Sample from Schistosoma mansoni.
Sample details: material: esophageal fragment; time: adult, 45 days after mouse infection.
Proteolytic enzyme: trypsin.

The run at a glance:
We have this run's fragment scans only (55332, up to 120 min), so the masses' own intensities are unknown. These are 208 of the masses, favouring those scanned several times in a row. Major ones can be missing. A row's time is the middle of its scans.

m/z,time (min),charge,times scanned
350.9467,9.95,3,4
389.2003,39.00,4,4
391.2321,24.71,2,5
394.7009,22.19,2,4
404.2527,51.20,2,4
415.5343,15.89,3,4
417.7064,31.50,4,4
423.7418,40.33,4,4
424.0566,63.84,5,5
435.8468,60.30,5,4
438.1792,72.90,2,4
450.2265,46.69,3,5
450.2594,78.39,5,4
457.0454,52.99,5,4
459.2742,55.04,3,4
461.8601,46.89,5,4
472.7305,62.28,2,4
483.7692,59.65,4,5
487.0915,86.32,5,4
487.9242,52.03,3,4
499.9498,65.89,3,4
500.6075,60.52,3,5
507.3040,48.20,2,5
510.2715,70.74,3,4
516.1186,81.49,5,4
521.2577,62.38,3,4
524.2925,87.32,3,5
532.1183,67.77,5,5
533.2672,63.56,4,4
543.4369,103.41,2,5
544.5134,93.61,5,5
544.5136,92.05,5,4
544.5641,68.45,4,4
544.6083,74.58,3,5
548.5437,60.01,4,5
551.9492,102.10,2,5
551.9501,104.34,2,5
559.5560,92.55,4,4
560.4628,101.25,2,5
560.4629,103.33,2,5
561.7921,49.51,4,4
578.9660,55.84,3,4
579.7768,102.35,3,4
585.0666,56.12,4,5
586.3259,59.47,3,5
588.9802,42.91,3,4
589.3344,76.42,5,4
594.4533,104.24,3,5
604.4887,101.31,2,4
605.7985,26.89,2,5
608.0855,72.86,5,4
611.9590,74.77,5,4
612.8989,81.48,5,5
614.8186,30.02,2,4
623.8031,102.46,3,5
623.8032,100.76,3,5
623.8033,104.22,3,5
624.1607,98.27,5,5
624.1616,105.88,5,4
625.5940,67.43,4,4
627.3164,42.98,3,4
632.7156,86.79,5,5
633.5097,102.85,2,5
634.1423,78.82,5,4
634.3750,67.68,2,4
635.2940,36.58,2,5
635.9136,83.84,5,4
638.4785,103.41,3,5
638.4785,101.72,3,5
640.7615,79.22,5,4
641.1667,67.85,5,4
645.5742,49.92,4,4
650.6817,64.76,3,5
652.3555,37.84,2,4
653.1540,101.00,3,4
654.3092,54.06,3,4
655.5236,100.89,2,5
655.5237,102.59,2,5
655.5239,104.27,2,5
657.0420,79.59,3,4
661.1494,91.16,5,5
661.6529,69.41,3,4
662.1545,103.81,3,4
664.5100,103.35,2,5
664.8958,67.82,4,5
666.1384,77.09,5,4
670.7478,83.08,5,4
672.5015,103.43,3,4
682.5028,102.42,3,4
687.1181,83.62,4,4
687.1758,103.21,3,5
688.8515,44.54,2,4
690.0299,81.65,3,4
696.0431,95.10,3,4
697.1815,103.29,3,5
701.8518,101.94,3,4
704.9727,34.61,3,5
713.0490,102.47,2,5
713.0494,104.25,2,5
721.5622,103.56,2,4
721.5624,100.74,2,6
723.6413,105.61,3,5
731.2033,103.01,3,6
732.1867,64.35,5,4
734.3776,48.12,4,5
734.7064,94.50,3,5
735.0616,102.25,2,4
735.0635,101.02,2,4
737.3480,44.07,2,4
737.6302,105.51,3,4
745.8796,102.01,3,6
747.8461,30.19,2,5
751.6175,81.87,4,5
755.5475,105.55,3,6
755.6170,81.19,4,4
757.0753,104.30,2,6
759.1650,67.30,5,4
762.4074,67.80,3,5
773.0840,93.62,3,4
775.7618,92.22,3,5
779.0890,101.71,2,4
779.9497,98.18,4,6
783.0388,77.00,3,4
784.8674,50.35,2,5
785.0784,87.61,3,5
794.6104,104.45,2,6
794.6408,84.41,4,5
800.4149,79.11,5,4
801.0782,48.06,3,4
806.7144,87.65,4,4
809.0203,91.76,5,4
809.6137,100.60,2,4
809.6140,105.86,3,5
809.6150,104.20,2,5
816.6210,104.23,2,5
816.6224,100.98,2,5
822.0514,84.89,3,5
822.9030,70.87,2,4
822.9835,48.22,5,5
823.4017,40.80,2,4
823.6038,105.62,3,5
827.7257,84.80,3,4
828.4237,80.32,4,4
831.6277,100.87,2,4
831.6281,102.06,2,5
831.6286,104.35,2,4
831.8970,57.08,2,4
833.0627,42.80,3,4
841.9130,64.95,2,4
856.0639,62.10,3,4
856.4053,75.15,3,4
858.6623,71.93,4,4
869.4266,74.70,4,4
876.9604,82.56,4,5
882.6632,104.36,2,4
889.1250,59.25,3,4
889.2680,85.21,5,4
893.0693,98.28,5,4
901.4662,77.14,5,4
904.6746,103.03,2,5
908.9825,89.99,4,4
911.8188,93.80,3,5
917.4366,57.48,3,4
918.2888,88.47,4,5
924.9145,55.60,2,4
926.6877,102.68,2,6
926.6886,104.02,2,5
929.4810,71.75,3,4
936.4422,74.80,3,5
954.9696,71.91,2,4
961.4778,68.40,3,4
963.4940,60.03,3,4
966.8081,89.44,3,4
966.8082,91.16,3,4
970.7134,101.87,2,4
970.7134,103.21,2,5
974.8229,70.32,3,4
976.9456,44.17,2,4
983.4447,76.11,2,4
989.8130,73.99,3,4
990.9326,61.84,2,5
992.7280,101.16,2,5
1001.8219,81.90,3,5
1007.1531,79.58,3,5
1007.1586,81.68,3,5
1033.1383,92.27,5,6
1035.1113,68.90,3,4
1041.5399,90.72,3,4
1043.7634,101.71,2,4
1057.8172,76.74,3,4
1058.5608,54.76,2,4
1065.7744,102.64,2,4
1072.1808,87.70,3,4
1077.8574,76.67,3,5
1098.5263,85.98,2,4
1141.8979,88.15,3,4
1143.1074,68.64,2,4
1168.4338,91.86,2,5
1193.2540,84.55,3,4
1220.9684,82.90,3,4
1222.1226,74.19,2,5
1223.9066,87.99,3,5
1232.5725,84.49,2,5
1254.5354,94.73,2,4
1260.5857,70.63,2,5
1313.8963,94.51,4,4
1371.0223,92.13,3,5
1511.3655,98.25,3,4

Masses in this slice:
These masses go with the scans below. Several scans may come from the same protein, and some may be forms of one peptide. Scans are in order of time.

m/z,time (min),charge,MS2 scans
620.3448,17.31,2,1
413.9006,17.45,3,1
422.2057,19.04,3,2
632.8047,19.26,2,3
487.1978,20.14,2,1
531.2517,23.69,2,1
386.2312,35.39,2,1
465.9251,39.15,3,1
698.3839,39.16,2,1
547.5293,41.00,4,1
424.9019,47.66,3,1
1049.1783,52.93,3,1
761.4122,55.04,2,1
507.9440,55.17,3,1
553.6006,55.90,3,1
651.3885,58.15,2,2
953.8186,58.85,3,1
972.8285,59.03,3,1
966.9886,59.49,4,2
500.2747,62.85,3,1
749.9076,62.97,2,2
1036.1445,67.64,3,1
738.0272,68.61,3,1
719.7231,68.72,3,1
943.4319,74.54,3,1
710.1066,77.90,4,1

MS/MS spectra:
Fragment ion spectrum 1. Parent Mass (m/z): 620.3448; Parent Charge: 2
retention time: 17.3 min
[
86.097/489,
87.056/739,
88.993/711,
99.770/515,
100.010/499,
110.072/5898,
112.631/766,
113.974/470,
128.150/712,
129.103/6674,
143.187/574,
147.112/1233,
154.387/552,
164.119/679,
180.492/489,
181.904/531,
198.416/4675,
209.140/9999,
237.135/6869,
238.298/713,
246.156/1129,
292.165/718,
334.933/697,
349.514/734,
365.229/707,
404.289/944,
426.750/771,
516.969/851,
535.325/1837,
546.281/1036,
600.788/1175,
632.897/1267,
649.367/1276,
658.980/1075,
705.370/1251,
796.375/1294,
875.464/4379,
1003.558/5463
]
Putative peptide: HVKPENPYKK
How sure: confident, 99%
Runners-up: none
From: Putative titin (G4V6G9)
Assignments:
m/z 209.140: a2+
m/z 237.135: b2+
m/z 129.103: y1-H2O+
m/z 110.072: imm(H)
m/z 1003.558: y8+
m/z 875.464: y7+
m/z 535.325: y4+
m/z 649.367: y5+
m/z 705.370: b6+
m/z 147.112: y1+
m/z 87.056: imm(N)
m/z 292.165: int YK
m/z 365.229: b3+

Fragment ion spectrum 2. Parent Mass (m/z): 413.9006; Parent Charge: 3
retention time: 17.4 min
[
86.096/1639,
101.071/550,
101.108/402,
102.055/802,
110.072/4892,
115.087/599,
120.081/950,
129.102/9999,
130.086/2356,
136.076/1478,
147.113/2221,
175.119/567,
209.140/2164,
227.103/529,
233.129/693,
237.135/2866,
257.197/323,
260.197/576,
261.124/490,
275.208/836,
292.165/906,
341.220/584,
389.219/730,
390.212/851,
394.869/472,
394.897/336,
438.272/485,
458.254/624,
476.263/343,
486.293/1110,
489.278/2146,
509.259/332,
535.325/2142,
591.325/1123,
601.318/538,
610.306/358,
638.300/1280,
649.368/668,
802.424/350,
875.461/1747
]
The same neutral mass as scan 1, at another charge and at about the same time. The peaks in common include that scan's b2+, y1+, y4+, y5+ and y7+.
Putative peptide: HVKPENPYKK
How sure: confident, 99%
Runners-up: none
From: Putative titin (G4V6G9)
Assignments:
m/z 129.102: y1-H2O+
m/z 110.072: imm(H)
m/z 237.135: b2+
m/z 130.086: y1-NH3+
m/z 147.113: y1+
m/z 209.140: a2+
m/z 535.325: y4+
m/z 875.461: y7+
m/z 136.076: imm(Y)
m/z 591.325: b5+
m/z 292.165: int YK
m/z 275.208: y2+
m/z 102.055: imm(E)
m/z 389.219: int PYK
m/z 233.129: int PY-CO
m/z 649.368: y5+
m/z 227.103: int PE
m/z 261.124: int PY
m/z 438.272: y3+
m/z 101.108: imm(K)
m/z 802.424: b7+
m/z 257.197: y2-H2O+

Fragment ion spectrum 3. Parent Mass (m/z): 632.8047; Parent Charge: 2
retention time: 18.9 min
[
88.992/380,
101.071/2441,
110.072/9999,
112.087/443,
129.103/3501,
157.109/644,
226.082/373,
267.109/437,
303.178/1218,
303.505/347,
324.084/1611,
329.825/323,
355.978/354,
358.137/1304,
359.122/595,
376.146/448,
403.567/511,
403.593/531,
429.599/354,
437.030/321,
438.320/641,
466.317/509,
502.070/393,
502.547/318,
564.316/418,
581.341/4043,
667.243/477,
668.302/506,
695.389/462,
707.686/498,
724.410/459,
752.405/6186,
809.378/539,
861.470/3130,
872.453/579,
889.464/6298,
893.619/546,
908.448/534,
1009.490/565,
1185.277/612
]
Putative peptide: RPLVN[Deamidated]GGGHQND
How sure: likely, 80%
Runners-up: none
From: Putative titin (G4V6G9), if the peptide is right
Assignments:
m/z 110.072: imm(H)
m/z 889.464: b9+
m/z 752.405: b8+
m/z 581.341: b5+
m/z 861.470: a9+
m/z 101.071: imm(Q)
m/z 358.137: y3-H2O+
m/z 438.320: a4+
m/z 359.122: y3-NH3+
m/z 466.317: b4+
m/z 667.243: y7-NH3+
m/z 695.389: b7+
m/z 724.410: a8+
m/z 376.146: y3+
m/z 112.087: imm(R-NH3)
m/z 564.316: b5-NH3+

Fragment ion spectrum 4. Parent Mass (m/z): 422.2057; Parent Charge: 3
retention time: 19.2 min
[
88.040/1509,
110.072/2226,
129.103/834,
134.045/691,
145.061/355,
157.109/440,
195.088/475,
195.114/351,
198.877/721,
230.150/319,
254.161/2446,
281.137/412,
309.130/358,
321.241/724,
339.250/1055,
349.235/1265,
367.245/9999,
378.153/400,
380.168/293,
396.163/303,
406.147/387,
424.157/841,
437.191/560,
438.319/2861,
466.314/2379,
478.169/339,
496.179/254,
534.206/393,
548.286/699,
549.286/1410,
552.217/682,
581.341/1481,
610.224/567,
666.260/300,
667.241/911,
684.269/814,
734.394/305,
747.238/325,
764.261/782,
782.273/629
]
Putative peptide: RPLVN[Deamidated]GGGHQND
How sure: likely, 80%
Runners-up: none
From: Putative titin (G4V6G9), if the peptide is right
Assignments:
m/z 367.245: b3+
m/z 438.319: a4+
m/z 254.161: b2+
m/z 466.314: b4+
m/z 110.072: imm(H)
m/z 88.040: imm(D)
m/z 581.341: b5+
m/z 349.235: b3-H2O+
m/z 339.250: a3+
m/z 667.241: y7-NH3+
m/z 684.269: y7+
m/z 134.045: y1+
m/z 552.217: y5-H2O+
m/z 782.273: y8-NH3+
m/z 610.224: y6-NH3+
m/z 437.191: int GHQN
m/z 195.088: int GH
m/z 309.130: int GGGH
m/z 734.394: b8-H2O+
m/z 666.260: y7-H2O+
m/z 380.168: int HQN
m/z 496.179: y4-NH3+

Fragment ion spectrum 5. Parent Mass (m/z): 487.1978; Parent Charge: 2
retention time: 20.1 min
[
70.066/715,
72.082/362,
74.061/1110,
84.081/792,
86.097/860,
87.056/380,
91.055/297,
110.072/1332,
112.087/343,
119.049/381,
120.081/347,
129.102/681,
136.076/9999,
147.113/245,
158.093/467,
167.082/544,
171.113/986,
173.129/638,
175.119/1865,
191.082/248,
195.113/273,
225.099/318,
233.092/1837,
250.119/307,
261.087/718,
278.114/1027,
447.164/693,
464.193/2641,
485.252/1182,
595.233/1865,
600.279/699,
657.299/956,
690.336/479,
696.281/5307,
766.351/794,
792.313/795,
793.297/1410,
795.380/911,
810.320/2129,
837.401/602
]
Putative peptide: YNTMC[Carbamidomethyl]ER
How sure: confident, 99%
Runners-up: none
From: Putative titin (G4V6G9)
Assignments:
m/z 136.076: imm(Y)
m/z 696.281: y5+
m/z 464.193: y3+
m/z 810.320: y6+
m/z 175.119: y1+
m/z 595.233: y4+
m/z 793.297: y6-NH3+
m/z 74.061: imm(T)
m/z 278.114: b2+
m/z 792.313: y6-H2O+
m/z 261.087: b2-NH3+
m/z 447.164: y3-NH3+
m/z 158.093: y1-NH3+
m/z 87.056: imm(N)
m/z 112.087: imm(R-NH3)
m/z 250.119: a2+

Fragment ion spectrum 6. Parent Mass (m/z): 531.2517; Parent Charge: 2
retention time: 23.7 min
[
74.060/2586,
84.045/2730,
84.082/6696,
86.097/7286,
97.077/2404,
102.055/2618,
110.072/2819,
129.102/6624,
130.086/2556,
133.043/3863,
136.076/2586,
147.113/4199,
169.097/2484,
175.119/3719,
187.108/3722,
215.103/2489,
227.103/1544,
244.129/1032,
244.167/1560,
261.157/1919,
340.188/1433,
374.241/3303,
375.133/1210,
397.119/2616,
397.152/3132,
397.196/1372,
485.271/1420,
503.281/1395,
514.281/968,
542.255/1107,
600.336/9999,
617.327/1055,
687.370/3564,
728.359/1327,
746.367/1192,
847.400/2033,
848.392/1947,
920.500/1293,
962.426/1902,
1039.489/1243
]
Putative peptide: VDC[Carbamidomethyl]SPELNK
How sure: confident, 99%
Runners-up: none
From: Putative titin (G4V6G9)
Assignments:
m/z 600.336: y5+
m/z 86.097: imm(L/I)
m/z 84.082: imm(K-NH3)
m/z 129.102: y1-H2O+
m/z 147.113: y1+
m/z 133.043: imm(C(cam))
m/z 187.108: a2+
m/z 687.370: y6+
m/z 374.241: y3+
m/z 84.045: imm(E-H2O)
m/z 102.055: imm(E)
m/z 130.086: y1-NH3+
m/z 215.103: b2+
m/z 847.400: y7+
m/z 261.157: y2+
m/z 962.426: y8+
m/z 227.103: int PE
m/z 340.188: int PEL
m/z 485.271: y4-H2O+
m/z 503.281: y4+
m/z 375.133: b3+
m/z 244.129: y2-NH3+

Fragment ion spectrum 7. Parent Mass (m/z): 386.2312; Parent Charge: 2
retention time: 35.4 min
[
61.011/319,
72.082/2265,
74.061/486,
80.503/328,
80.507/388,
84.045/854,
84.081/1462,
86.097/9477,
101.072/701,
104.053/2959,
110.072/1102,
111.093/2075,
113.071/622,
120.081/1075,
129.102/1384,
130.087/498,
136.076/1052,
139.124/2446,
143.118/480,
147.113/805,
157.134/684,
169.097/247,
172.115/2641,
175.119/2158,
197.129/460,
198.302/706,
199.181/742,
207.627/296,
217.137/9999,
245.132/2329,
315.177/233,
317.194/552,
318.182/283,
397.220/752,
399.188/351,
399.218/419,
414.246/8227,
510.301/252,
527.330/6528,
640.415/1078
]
Putative peptide: MILPAAR
How sure: confident, 99%
Runners-up: none
From: Aminotran_1_2 domain-containing protein (A0A5K4F0J2)
Assignments:
m/z 217.137: a2+
m/z 86.097: imm(L/I)
m/z 414.246: y4+
m/z 527.330: y5+
m/z 104.053: imm(M)
m/z 245.132: b2+
m/z 175.119: y1+
m/z 640.415: y6+
m/z 397.220: y4-NH3+
m/z 317.194: y3+
m/z 207.627: y4++
m/z 510.301: y5-NH3+
m/z 169.097: int PA

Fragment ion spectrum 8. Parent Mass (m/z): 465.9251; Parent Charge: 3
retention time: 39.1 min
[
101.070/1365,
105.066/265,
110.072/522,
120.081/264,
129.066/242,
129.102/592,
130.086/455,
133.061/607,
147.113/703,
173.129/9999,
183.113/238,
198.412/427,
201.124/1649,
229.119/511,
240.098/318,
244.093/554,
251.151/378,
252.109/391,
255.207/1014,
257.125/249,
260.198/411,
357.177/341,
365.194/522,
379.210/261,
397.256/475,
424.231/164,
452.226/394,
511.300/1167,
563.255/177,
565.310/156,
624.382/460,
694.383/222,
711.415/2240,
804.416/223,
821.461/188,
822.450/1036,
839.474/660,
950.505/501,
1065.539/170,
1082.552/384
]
Putative peptide: SILDQQSINHLK
How sure: confident, 99%
Runners-up: none
From: Putative titin (G4V6G9)
Assignments:
m/z 173.129: a2+
m/z 711.415: y6+
m/z 201.124: b2+
m/z 101.070: imm(Q)
m/z 511.300: y4+
m/z 822.450: y7-NH3+
m/z 147.113: y1+
m/z 839.474: y7+
m/z 129.102: y1-H2O+
m/z 244.093: int DQ
m/z 365.194: int INH
m/z 110.072: imm(H)
m/z 229.119: int LD
m/z 950.505: y8-NH3+
m/z 397.256: y3+
m/z 624.382: y5+
m/z 130.086: y1-NH3+
m/z 260.198: y2+
m/z 452.226: int SINH
m/z 252.109: int NH
m/z 1082.552: y9+
m/z 251.151: int HL
m/z 357.177: int LDQ
m/z 257.125: int QQ
m/z 183.113: b2-H2O+
m/z 694.383: y6-NH3+
m/z 821.461: y7-H2O+
m/z 1065.539: y9-NH3+

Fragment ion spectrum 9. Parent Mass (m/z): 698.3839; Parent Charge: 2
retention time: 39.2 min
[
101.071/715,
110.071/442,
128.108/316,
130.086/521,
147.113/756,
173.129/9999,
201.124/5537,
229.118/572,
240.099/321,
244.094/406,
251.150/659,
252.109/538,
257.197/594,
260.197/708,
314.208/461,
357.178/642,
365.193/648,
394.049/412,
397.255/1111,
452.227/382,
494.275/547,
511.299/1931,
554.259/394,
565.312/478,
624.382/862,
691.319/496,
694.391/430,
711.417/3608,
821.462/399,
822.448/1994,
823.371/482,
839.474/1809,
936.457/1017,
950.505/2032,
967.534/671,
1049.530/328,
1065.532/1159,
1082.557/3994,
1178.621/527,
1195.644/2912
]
Same neutral mass as scan 8, at another charge and at about the same time. Recurring here: scan 8's y1+, y2+, y3+, y4+, y5+, y6+, y7+ and y9+.
Putative peptide: SILDQQSINHLK
How sure: confident, 99%
Runners-up: none
From: Putative titin (G4V6G9)
Assignments:
m/z 173.129: a2+
m/z 201.124: b2+
m/z 1082.557: y9+
m/z 711.417: y6+
m/z 1195.644: y10+
m/z 950.505: y8-NH3+
m/z 822.448: y7-NH3+
m/z 511.299: y4+
m/z 839.474: y7+
m/z 1065.532: y9-NH3+
m/z 397.255: y3+
m/z 624.382: y5+
m/z 147.113: y1+
m/z 101.071: imm(Q)
m/z 260.197: y2+
m/z 967.534: y8+
m/z 251.150: int HL
m/z 365.193: int INH
m/z 357.178: int LDQ
m/z 229.118: int LD
m/z 494.275: y4-NH3+
m/z 252.109: int NH
m/z 1178.621: y10-NH3+
m/z 130.086: y1-NH3+
m/z 314.208: b3+
m/z 110.071: imm(H)
m/z 694.391: y6-NH3+
m/z 244.094: int DQ
m/z 821.462: y7-H2O+
m/z 452.227: int SINH

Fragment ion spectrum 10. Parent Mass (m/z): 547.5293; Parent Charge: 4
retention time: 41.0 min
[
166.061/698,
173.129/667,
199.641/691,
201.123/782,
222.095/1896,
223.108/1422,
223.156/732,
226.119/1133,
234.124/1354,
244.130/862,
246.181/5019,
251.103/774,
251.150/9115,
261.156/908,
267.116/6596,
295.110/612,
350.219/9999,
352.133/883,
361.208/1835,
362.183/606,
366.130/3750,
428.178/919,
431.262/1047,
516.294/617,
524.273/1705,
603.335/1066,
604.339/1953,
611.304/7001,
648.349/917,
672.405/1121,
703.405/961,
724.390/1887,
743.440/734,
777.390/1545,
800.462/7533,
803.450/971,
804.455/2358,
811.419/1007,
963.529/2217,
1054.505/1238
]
Putative peptide: LHVPSNELDKNESLSYDVK
How sure: confident, 99%
Runners-up: none
From: Aminotran_1_2 domain-containing protein (A0A5K4F0J2)
Assignments:
m/z 350.219: b3+
m/z 251.150: b2+
m/z 611.304: y5+
m/z 246.181: y2+
m/z 366.130: int SYD
m/z 724.390: y6+
m/z 361.208: y3+
m/z 524.273: y4+
m/z 777.390: b7+
m/z 223.108: int SY-CO
m/z 1054.505: y9+
m/z 811.419: y7+
m/z 428.178: int PSNE
m/z 648.349: b6+
m/z 244.130: int DK
m/z 201.123: int SL
m/z 251.103: int SY
m/z 223.156: a2+
m/z 173.129: int SL-CO
m/z 516.294: b5-H2O+
Looks chimeric with: MYGALQGLNK (2+), giving y2+ 261.156, b2+ 295.110, b3+ 352.133, y4+ 431.262, y6+ 672.405, y7+ 743.440, y8+ 800.462, y9+ 963.529

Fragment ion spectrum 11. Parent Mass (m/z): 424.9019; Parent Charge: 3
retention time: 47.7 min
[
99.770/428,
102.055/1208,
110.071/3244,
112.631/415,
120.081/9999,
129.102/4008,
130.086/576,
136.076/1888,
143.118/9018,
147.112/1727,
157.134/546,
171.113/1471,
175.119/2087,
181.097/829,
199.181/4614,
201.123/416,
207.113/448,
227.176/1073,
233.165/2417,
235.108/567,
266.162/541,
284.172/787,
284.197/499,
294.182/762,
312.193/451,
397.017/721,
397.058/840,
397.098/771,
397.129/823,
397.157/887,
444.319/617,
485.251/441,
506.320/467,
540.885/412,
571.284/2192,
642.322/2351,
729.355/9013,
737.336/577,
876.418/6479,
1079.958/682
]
Putative peptide: GLLLFSAGETHK
How sure: confident, 99%
Runners-up: none
From: Putative sodium/calcium exchanger (A0A3Q0KQ49)
Assignments:
m/z 120.081: imm(F)
m/z 143.118: a2+
m/z 729.355: y7+
m/z 876.418: y8+
m/z 199.181: int LL-CO
m/z 129.102: y1-H2O+
m/z 110.071: imm(H)
m/z 642.322: y6+
m/z 571.284: y5+
m/z 147.112: y1+
m/z 171.113: b2+
m/z 102.055: imm(E)
m/z 227.176: int LL
m/z 284.172: y2+
m/z 130.086: y1-NH3+
m/z 235.108: int FS
m/z 266.162: y2-H2O+
m/z 284.197: b3+
m/z 207.113: int FS-CO

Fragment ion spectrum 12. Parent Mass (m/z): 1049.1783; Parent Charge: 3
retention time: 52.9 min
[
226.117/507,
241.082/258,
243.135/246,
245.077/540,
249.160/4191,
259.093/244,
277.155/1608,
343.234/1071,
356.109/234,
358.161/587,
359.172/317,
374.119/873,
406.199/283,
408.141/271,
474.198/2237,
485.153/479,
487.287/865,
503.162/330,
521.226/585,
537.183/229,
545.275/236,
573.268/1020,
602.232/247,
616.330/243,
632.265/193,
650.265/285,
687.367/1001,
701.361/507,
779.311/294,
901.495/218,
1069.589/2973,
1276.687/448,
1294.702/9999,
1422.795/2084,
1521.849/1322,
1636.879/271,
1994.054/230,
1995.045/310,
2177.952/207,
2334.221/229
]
Putative peptide: YIEDEEVDSAPNFDVKPQPATIAEGSPVK
How sure: confident, 99%
Runners-up: none
From: Putative titin (G4V6G9)
Assignments:
m/z 1294.702: y13+
m/z 249.160: a2+
m/z 1069.589: y11+
m/z 474.198: int PNFD
m/z 1422.795: y14+
m/z 277.155: b2+
m/z 1521.849: y15+
m/z 343.234: y3+
m/z 573.268: int PNFDV
m/z 687.367: y7+
m/z 374.119: int EDE
m/z 487.287: y5+
m/z 358.161: int IED
m/z 521.226: b4+
m/z 245.077: int ED
m/z 226.117: int PQ
m/z 701.361: int PNFDVK
m/z 1276.687: y13-H2O+
m/z 503.162: int EDEE
m/z 359.172: int PNF
m/z 1995.045: y19+
m/z 779.311: b6+
m/z 650.265: b5+
m/z 406.199: b3+
m/z 1636.879: y16+
m/z 241.082: int EE-H2O
m/z 243.135: int IE
m/z 259.093: int EE
m/z 616.330: y6+
m/z 356.109: int EDE-H2O
m/z 901.495: y9+
m/z 632.265: b5-H2O+

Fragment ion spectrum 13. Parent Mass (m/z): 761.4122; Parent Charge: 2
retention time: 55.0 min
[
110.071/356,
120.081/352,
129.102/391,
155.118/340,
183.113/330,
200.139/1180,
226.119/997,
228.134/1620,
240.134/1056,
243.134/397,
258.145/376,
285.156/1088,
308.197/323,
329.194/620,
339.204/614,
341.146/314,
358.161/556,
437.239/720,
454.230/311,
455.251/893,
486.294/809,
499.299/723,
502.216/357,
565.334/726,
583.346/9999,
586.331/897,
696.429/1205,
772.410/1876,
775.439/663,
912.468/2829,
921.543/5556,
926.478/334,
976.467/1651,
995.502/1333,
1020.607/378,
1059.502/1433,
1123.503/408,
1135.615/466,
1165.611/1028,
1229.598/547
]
Putative peptide: GSIEDVPQLPPLEK
How sure: confident, 99%
Runners-up: none
From: Malectin domain-containing protein (A0A5K4F9E9)
Assignments:
m/z 583.346: y5+
m/z 921.543: y8+
m/z 696.429: y6+
m/z 240.134: b3-H2O+
m/z 226.119: int PQ
m/z 486.294: y4+
m/z 565.334: y5-H2O+
m/z 437.239: int PPLE
m/z 339.204: int PQL
m/z 358.161: int IED
m/z 243.134: int IE
m/z 129.102: y1-H2O+
m/z 1020.607: y9+
m/z 258.145: b3+
m/z 502.216: b5+
m/z 308.197: int LPP
Looks chimeric with: NLGLM[Oxidation]GM[Oxidation]WSGLGPR (2+), giving b2+ 228.134, b3+ 285.156, y3+ 329.194, y5+ 499.299, y6+ 586.331, y7+ 772.410, y9+ 976.467, y10+ 1123.503

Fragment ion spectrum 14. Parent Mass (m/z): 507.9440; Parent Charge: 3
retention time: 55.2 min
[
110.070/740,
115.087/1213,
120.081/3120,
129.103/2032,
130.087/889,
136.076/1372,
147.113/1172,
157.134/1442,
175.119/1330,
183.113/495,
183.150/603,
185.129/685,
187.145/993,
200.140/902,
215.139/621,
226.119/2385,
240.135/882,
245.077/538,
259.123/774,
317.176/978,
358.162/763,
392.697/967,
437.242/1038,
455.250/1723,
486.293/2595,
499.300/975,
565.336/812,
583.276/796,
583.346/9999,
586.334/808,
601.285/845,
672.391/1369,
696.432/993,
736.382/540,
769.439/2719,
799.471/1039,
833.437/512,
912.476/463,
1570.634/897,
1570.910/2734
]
The same neutral mass as scan 13, in a different charge state and at about the same time. Recurring here: that scan's y4+, y5+ and y6+.
Putative peptide: GSIEDVPQLPPLEK
How sure: probable, 90%
Runners-up: none
From: Malectin domain-containing protein (A0A5K4F9E9)
Assignments:
m/z 583.346: y5+
m/z 486.293: y4+
m/z 129.103: y1-H2O+
m/z 147.113: y1+
m/z 437.242: int PPLE
m/z 696.432: y6+
m/z 130.087: y1-NH3+
m/z 240.135: b3-H2O+
m/z 601.285: b6+
m/z 565.336: y5-H2O+
m/z 583.276: b6-H2O+
m/z 358.162: int IED

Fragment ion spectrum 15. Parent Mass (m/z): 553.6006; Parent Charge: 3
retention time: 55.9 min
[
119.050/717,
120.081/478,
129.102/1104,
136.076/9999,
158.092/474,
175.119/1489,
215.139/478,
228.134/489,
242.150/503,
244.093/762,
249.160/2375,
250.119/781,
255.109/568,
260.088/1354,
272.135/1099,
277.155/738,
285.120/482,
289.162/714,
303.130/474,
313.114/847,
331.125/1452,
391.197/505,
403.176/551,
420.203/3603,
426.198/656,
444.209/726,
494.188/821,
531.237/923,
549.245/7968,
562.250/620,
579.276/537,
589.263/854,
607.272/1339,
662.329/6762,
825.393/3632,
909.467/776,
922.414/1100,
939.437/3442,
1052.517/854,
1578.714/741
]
Putative peptide: IYSDGAINYLEMNR
How sure: confident, 99%
Runners-up: none
From: Putative titin (G4V6G9)
Assignments:
m/z 136.076: imm(Y)
m/z 549.245: y4+
m/z 662.329: y5+
m/z 825.393: y6+
m/z 420.203: y3+
m/z 939.437: y7+
m/z 249.160: a2+
m/z 175.119: y1+
m/z 331.125: int SDGA
m/z 260.088: int SDG
m/z 607.272: b6+
m/z 922.414: y7-NH3+
m/z 272.135: y2-NH3+
m/z 531.237: y4-H2O+
m/z 589.263: b6-H2O+
m/z 1052.517: y8+
m/z 244.093: int DGA
m/z 277.155: b2+
m/z 289.162: y2+
m/z 403.176: y3-NH3+
m/z 579.276: a6+
m/z 391.197: int INY
m/z 242.150: int GAI
m/z 228.134: int IN
m/z 158.092: y1-NH3+

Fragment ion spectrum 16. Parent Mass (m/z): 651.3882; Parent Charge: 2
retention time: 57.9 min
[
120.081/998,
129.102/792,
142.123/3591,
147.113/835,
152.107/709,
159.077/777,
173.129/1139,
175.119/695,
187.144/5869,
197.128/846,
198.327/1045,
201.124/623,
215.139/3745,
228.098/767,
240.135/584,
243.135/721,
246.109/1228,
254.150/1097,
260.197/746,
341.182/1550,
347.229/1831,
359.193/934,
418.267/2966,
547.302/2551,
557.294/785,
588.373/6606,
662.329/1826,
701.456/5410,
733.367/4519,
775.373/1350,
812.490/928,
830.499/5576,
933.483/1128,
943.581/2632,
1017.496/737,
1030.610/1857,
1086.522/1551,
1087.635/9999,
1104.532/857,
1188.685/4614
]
Putative peptide: ITGSLELGIASLK
How sure: confident, 99%
Runners-up: none
From: Putative titin (G4V6G9)
Assignments:
m/z 1087.635: y11+
m/z 588.373: y6+
m/z 187.144: a2+
m/z 830.499: y8+
m/z 701.456: y7+
m/z 1188.685: y12+
m/z 215.139: b2+
m/z 418.267: y4+
m/z 943.581: y9+
m/z 1030.610: y10+
m/z 347.229: y3+
m/z 341.182: b4-H2O+
m/z 246.109: int TGS
m/z 173.129: int SL-CO
m/z 254.150: b3-H2O+
m/z 359.193: b4+
m/z 812.490: y8-H2O+
m/z 197.128: b2-H2O+
m/z 147.113: y1+
m/z 129.102: y1-H2O+
m/z 159.077: int TG
m/z 228.098: int TGS-H2O
m/z 260.197: y2+
m/z 243.135: int LE
m/z 201.124: int SL
Looks chimeric with: VFNREELESIADVC[Carbamidomethyl]IR (3+), giving y1+ 175.119, y4+ 547.302, y5+ 662.329, y6+ 733.367, b6+ 775.373, y8+ 933.483, b8+ 1017.496, b9+ 1104.532

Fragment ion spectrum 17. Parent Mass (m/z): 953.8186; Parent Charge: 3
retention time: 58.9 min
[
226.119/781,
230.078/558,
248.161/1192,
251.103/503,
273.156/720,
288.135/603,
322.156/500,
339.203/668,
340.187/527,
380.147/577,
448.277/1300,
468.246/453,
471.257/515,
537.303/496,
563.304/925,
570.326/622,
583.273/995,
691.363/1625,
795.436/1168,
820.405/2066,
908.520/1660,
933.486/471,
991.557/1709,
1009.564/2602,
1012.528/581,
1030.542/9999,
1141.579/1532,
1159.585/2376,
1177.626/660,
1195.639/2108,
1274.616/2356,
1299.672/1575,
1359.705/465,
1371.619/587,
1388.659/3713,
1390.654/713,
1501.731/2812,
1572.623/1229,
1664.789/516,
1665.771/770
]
Putative peptide: VSGKPTPQLTWYLNDEPIEQDSITK
How sure: confident, 99%
Runners-up: none
From: Putative titin (G4V6G9)
Assignments:
m/z 1030.542: y9+
m/z 1388.659: y12+
m/z 1501.731: y13+
m/z 1009.564: b10+
m/z 1159.585: y10+
m/z 1274.616: y11+
m/z 1195.639: b11+
m/z 820.405: y7+
m/z 991.557: b10-H2O+
m/z 908.520: b9+
m/z 691.363: y6+
m/z 1141.579: y10-H2O+
m/z 448.277: y4+
m/z 248.161: y2+
m/z 795.436: b8+
m/z 583.273: int PIEQD
m/z 563.304: y5+
m/z 226.119: b3-H2O+
m/z 273.156: int SGK
m/z 339.203: int PQL
m/z 570.326: b6+
m/z 288.135: int TW
m/z 1371.619: y12-NH3+
m/z 1012.528: y9-H2O+
m/z 230.078: int ND
m/z 340.187: int EPI
m/z 1664.789: y14+
m/z 537.303: int PTPQL
m/z 933.486: y8+
m/z 468.246: int PIEQ

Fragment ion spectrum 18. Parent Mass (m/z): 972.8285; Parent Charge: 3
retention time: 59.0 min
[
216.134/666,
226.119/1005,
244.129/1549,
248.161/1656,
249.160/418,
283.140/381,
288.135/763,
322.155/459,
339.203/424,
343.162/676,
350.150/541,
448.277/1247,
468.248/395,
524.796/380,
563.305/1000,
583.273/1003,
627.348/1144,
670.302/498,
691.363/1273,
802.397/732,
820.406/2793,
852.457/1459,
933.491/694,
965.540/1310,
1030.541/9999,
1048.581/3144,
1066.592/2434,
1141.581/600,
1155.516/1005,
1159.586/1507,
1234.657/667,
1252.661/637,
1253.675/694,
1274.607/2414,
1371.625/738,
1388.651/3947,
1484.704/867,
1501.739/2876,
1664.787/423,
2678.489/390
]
Against scan 17, this peptide measures about 57.03 Da heavier. Shared peaks include scan 17's y7+, y8+, y9+, y10+, y11+, y12+, y13+ and y14+. Moved by the same mass: that scan's b6+ to 627.348, b8+ to 852.457, b9+ to 965.540, b10+ to 1066.592, b11+ to 1252.661.
Putative peptide: [Carbamidomethyl]-VSGKPTPQLTWYLNDEPIEQDSITK
How sure: likely, 70%
Runners-up: none
From: Putative titin (G4V6G9), if the peptide is right
Assignments:
m/z 1030.541: y9+
m/z 1388.651: y12+
m/z 1048.581: b10-H2O+
m/z 1501.739: y13+
m/z 820.406: y7+
m/z 1066.592: b10+
m/z 1274.607: y11+
m/z 248.161: y2+
m/z 244.129: b2+
m/z 1159.586: y10+
m/z 852.457: b8+
m/z 965.540: b9+
m/z 691.363: y6+
m/z 448.277: y4+
m/z 627.348: b6+
m/z 226.119: b2-H2O+
m/z 583.273: int PIEQD
m/z 563.305: y5+
m/z 1484.704: y13-NH3+
m/z 288.135: int TW
m/z 1371.625: y12-NH3+
m/z 802.397: y7-H2O+
m/z 933.491: y8+
m/z 1253.675: b11+ iso1
m/z 343.162: int LND
m/z 1234.657: b11-H2O+
m/z 216.134: a2+
m/z 1252.661: b11+
m/z 1141.581: y10-H2O+
m/z 350.150: int WY
m/z 670.302: int PIEQDS
m/z 322.155: int WY-CO
m/z 339.203: int PQL
m/z 1664.787: y14+
m/z 468.248: int PIEQ
m/z 283.140: b3-H2O+
m/z 524.796: b10-H2O++

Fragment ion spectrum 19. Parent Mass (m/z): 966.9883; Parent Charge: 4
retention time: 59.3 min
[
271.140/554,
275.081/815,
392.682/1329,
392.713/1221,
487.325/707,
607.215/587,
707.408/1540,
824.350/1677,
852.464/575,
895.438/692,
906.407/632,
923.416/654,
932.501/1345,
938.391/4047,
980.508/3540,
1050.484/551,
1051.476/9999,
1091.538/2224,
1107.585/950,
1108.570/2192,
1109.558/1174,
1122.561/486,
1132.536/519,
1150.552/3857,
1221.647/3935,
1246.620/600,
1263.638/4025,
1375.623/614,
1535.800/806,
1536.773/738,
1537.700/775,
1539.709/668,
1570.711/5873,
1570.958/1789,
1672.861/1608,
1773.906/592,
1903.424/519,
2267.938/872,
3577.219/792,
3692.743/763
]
Putative peptide: AGQVESN[Deamidated]HVQVLC[Carbamidomethyl]NPSASVITHSNLLQGSEGYNLIK
How sure: possible, 55%
Runners-up: AGQ[Deamidated]VESNHVQVLC[Carbamidomethyl]NPSASVITHSNLLQGSEGYNLIK - unlikely, 25%
From: Putative titin (G4V6G9), if the peptide is right
Assignments (best match):
m/z 1051.476: b10+
m/z 1263.638: b12+
m/z 1221.647: y11+
m/z 1150.552: b11+
m/z 980.508: y9+
m/z 1091.538: y10-NH3+
m/z 1108.570: y10+
m/z 824.350: b8+
m/z 1672.861: y15+
m/z 707.408: y6+
m/z 1107.585: y21-NH3++
m/z 275.081: int C[Carbamidomethyl]N
m/z 1535.800: y14+
m/z 1537.700: b14+
m/z 487.325: y4+
m/z 923.416: b9+
m/z 906.407: b9-NH3+
m/z 1246.620: b12-NH3+
m/z 1773.906: y16+
m/z 1132.536: b11-H2O+

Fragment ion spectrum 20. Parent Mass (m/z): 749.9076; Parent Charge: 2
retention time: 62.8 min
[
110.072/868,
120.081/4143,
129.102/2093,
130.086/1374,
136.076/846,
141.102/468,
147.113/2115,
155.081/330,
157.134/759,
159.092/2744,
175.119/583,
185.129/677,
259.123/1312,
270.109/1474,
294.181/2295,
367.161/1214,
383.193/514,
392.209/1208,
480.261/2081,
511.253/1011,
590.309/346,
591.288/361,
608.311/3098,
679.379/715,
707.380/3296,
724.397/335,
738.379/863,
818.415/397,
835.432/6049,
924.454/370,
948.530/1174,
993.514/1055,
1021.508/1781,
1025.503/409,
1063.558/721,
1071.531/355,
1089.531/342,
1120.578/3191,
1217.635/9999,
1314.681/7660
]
Putative peptide: IAPPGDLQVQWFK
How sure: confident, 99%
Runners-up: none
From: Putative titin (G4V6G9)
Assignments:
m/z 1217.635: y10+
m/z 1314.681: y11+
m/z 120.081: imm(F)
m/z 707.380: y5+
m/z 1120.578: y9+
m/z 159.092: imm(W)
m/z 294.181: y2+
m/z 147.113: y1+
m/z 129.102: y1-H2O+
m/z 480.261: y3+
m/z 270.109: int PGD
m/z 130.086: y1-NH3+
m/z 367.161: int PPGD
m/z 948.530: y7+
m/z 511.253: int PGDLQ
m/z 157.134: a2+
m/z 1063.558: y8+
m/z 185.129: b2+
m/z 383.193: int PGDL
m/z 818.415: y6-NH3+
m/z 591.288: y4-NH3+
m/z 590.309: y4-H2O+
m/z 155.081: int PG

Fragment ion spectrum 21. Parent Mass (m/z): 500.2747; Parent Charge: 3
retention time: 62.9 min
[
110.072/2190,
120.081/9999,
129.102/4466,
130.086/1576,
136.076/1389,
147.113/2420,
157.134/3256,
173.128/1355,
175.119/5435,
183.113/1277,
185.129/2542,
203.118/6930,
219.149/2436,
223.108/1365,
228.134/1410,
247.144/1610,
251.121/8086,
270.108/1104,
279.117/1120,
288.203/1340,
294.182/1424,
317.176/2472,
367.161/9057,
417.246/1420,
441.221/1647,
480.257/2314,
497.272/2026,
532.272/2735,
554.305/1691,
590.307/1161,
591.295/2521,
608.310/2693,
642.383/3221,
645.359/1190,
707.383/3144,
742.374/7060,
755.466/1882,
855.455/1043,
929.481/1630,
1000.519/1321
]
Same neutral mass as scan 20, at another charge and at about the same time. Shared peaks include that scan's b2+, y1+, y2+, y3+ and y5+.
Putative peptide: IAPPGDLQVQWFK
How sure: confident, 99%
Runners-up: none
From: Putative titin (G4V6G9)
Assignments:
m/z 120.081: imm(F)
m/z 367.161: int PPGD
m/z 129.102: y1-H2O+
m/z 157.134: a2+
m/z 707.383: y5+
m/z 532.272: y8++
m/z 608.310: y4+
m/z 185.129: b2+
m/z 591.295: y4-NH3+
m/z 147.113: y1+
m/z 480.257: y3+
m/z 130.086: y1-NH3+
m/z 294.182: y2+
m/z 590.307: y4-H2O+
m/z 270.108: int PGD

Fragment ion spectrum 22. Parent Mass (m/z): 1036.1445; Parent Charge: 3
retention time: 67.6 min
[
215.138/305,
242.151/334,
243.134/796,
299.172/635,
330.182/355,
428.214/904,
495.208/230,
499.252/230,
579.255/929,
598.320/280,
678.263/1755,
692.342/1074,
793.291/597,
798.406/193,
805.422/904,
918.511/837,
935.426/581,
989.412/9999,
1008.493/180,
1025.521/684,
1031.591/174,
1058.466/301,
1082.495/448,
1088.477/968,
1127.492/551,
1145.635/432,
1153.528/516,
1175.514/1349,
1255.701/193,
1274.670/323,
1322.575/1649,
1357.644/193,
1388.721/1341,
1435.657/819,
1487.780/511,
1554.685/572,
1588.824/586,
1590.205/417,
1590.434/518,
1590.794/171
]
Putative peptide: ANLEPSSVQVSEDESVIFSVPVDC[Carbamidomethyl]GNGDR
How sure: probable, 90%
Runners-up: none
From: Putative titin (G4V6G9)
Assignments:
m/z 989.412: y9+
m/z 678.263: y6+
m/z 1322.575: y12+
m/z 1175.514: y11+
m/z 1088.477: y10+
m/z 579.255: y11-H2O++
m/z 428.214: b4+
m/z 1435.657: y13+
m/z 243.134: int LE
m/z 1025.521: b10+
m/z 299.172: b3+
m/z 793.291: y7+
m/z 1554.685: b15-H2O+
m/z 215.138: int LE-CO
m/z 598.320: int PSSVQV
m/z 499.252: int PSSVQ
m/z 495.208: y9++
m/z 798.406: b8+
m/z 1008.493: b10-NH3+

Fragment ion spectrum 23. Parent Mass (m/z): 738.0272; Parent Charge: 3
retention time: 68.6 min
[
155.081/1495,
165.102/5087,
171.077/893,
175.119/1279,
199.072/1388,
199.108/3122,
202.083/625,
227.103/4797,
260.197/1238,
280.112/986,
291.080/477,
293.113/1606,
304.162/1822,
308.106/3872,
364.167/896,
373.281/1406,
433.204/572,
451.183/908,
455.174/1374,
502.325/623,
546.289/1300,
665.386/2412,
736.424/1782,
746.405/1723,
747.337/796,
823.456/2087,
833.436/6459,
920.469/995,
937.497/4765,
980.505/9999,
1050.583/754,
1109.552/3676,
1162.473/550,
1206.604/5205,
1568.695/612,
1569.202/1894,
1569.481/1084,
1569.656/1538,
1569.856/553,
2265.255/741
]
Putative peptide: FC[Carbamidomethyl]FFKEDSTLNSAYEILK
How sure: confident, 99%
Runners-up: none
From: Aminotran_1_2 domain-containing protein (A0A5K4F0J2)
Assignments:
m/z 937.497: y8+
m/z 308.106: b2+
m/z 665.386: y5+
m/z 823.456: y7+
m/z 736.424: y6+
m/z 373.281: y3+
m/z 455.174: b3+
m/z 260.197: y2+
m/z 920.469: y8-NH3+
m/z 280.112: a2+
m/z 451.183: int SAYE
m/z 1050.583: y9+
m/z 502.325: y4+

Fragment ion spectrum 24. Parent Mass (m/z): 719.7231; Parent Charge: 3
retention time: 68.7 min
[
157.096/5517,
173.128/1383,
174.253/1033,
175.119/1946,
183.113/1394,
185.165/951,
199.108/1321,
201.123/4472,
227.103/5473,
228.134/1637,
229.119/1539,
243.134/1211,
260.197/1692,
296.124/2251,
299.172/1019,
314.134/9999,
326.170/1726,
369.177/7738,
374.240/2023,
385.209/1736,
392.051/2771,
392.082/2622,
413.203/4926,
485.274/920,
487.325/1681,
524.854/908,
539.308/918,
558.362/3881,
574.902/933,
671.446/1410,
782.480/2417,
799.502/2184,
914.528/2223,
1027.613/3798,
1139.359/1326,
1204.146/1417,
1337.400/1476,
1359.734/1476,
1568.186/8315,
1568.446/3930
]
Putative peptide: SPEVIEAEKM[Oxidation]LDQLALNLK
How sure: confident, 99%
Runners-up: none
From: Putative titin (G4V6G9)
Assignments:
m/z 314.134: b3+
m/z 157.096: a2+
m/z 227.103: int PE
m/z 413.203: b4+
m/z 201.123: int EV-CO
m/z 558.362: y5+
m/z 1027.613: y9+
m/z 782.480: y7-NH3+
m/z 296.124: b3-H2O+
m/z 914.528: y8+
m/z 799.502: y7+
m/z 374.240: y3+
m/z 385.209: a4+
m/z 326.170: int PEV
m/z 260.197: y2+
m/z 487.325: y4+
m/z 228.134: int LN
m/z 229.119: int EV
m/z 671.446: y6+
m/z 199.108: int PE-CO
m/z 243.134: int IE
m/z 299.172: int ALN

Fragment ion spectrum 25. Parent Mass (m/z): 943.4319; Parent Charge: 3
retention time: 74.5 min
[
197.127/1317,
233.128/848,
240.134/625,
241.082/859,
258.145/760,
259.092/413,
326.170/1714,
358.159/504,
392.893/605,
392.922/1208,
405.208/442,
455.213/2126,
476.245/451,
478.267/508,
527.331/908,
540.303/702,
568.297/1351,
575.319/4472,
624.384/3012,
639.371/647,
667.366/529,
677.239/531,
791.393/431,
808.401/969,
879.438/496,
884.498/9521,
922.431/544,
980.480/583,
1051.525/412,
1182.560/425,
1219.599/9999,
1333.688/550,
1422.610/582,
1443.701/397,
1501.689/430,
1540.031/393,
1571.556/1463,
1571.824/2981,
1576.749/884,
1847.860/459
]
Putative peptide: [Gln->pyro-Glu]-QLEEPGEDYDYMTNSTVQGIPPSFK
How sure: possible, 60%
Runners-up: none
From: Putative titin (G4V6G9), if the peptide is right
Assignments:
m/z 575.319: y5+
m/z 326.170: a3+
m/z 197.127: a2+
m/z 478.267: y4+
Looks chimeric with: VPLDELPSLMSDIASGNK (2+), giving y4+ 405.208, y5+ 476.245, b6+ 667.366, y8+ 791.393, y9+ 922.431, y12+ 1219.599, y15+ 1576.749

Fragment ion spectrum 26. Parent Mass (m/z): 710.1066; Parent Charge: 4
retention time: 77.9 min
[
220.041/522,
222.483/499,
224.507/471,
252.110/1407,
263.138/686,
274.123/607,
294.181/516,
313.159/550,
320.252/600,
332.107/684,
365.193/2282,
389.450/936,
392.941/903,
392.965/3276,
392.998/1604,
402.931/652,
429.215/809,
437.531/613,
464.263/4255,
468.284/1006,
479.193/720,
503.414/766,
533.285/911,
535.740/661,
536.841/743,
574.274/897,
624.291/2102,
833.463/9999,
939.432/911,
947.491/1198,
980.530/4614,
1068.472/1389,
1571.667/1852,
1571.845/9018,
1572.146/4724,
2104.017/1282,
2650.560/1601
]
Putative peptide: HNLVC[Carbamidomethyl]ISDEVYEWLVFPPNQHIK
How sure: probable, 90%
Runners-up: none
From: Aminotran_1_2 domain-containing protein (A0A5K4F0J2)
Assignments:
m/z 833.463: y7+
m/z 980.530: y8+
m/z 464.263: b4+
m/z 365.193: b3+
m/z 624.291: b5+
m/z 252.110: b2+
m/z 1068.472: b9+
m/z 939.432: b8+
m/z 574.274: int PPNQH
m/z 429.215: int EWL
m/z 479.193: int YEW
m/z 263.138: int VY
m/z 332.107: int SDE
m/z 274.123: int C[Carbamidomethyl]I

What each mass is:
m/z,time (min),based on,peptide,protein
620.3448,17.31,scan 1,HVKPENPYKK,Putative titin (G4V6G9)
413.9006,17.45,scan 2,HVKPENPYKK,Putative titin (G4V6G9)
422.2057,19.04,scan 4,RPLVN[Deamidated]GGGHQND (uncertain),"Putative titin (G4V6G9), if the peptide is right"
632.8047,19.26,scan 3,RPLVN[Deamidated]GGGHQND (uncertain),"Putative titin (G4V6G9), if the peptide is right"
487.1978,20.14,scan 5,YNTMC[Carbamidomethyl]ER,Putative titin (G4V6G9)
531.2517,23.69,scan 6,VDC[Carbamidomethyl]SPELNK,Putative titin (G4V6G9)
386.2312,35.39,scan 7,MILPAAR,Aminotran_1_2 domain-containing protein (A0A5K4F0J2)
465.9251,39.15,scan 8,SILDQQSINHLK,Putative titin (G4V6G9)
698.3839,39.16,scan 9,SILDQQSINHLK,Putative titin (G4V6G9)
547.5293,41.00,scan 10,LHVPSNELDKNESLSYDVK,Aminotran_1_2 domain-containing protein (A0A5K4F0J2)
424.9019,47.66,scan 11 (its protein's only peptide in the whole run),GLLLFSAGETHK,Putative sodium/calcium exchanger (A0A3Q0KQ49) (rests on one peptide)
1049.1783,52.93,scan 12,YIEDEEVDSAPNFDVKPQPATIAEGSPVK,Putative titin (G4V6G9)
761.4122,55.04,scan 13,GSIEDVPQLPPLEK,Malectin domain-containing protein (A0A5K4F9E9)
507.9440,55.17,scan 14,GSIEDVPQLPPLEK,Malectin domain-containing protein (A0A5K4F9E9)
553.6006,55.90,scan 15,IYSDGAINYLEMNR,Putative titin (G4V6G9)
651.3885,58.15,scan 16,ITGSLELGIASLK,Putative titin (G4V6G9)
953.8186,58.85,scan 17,VSGKPTPQLTWYLNDEPIEQDSITK,Putative titin (G4V6G9)
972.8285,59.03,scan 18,[Carbamidomethyl]-VSGKPTPQLTWYLNDEPIEQDSITK (uncertain),"Putative titin (G4V6G9), if the peptide is right"
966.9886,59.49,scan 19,AGQVESN[Deamidated]HVQVLC[Carbamidomethyl]NPSASVITHSNLLQGSEGYNLIK (uncertain),"Putative titin (G4V6G9), if the peptide is right"
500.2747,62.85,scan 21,IAPPGDLQVQWFK,Putative titin (G4V6G9)
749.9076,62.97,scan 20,IAPPGDLQVQWFK,Putative titin (G4V6G9)
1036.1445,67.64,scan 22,ANLEPSSVQVSEDESVIFSVPVDC[Carbamidomethyl]GNGDR,Putative titin (G4V6G9)
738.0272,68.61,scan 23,FC[Carbamidomethyl]FFKEDSTLNSAYEILK,Aminotran_1_2 domain-containing protein (A0A5K4F0J2)
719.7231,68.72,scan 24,SPEVIEAEKM[Oxidation]LDQLALNLK,Putative titin (G4V6G9)
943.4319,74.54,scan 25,[Gln->pyro-Glu]-QLEEPGEDYDYMTNSTVQGIPPSFK (uncertain),"Putative titin (G4V6G9), if the peptide is right"
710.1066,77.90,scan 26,HNLVC[Carbamidomethyl]ISDEVYEWLVFPPNQHIK,Aminotran_1_2 domain-containing protein (A0A5K4F0J2)

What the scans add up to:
- Scans 1, 2, 5, 6, 8, 9, 12, 15, 16, 17, 20, 21, 22 and 24: 11 peptides of Putative titin (G4V6G9). These scans cover residues 44-56, 67-73, 256-267, 293-321, 339-351, 561-589, 594-632, 673-682, 689-697 and 725-743 of its 760 residues. Scans 3, 4, 18, 19 and 25 may belong here too.
- Scans 7, 10, 23 and 26: 4 peptides of Aminotran_1_2 domain-containing protein (A0A5K4F0J2). These scans cover residues 1-7, 225-247, 366-384 and 418-435 of its 437 residues.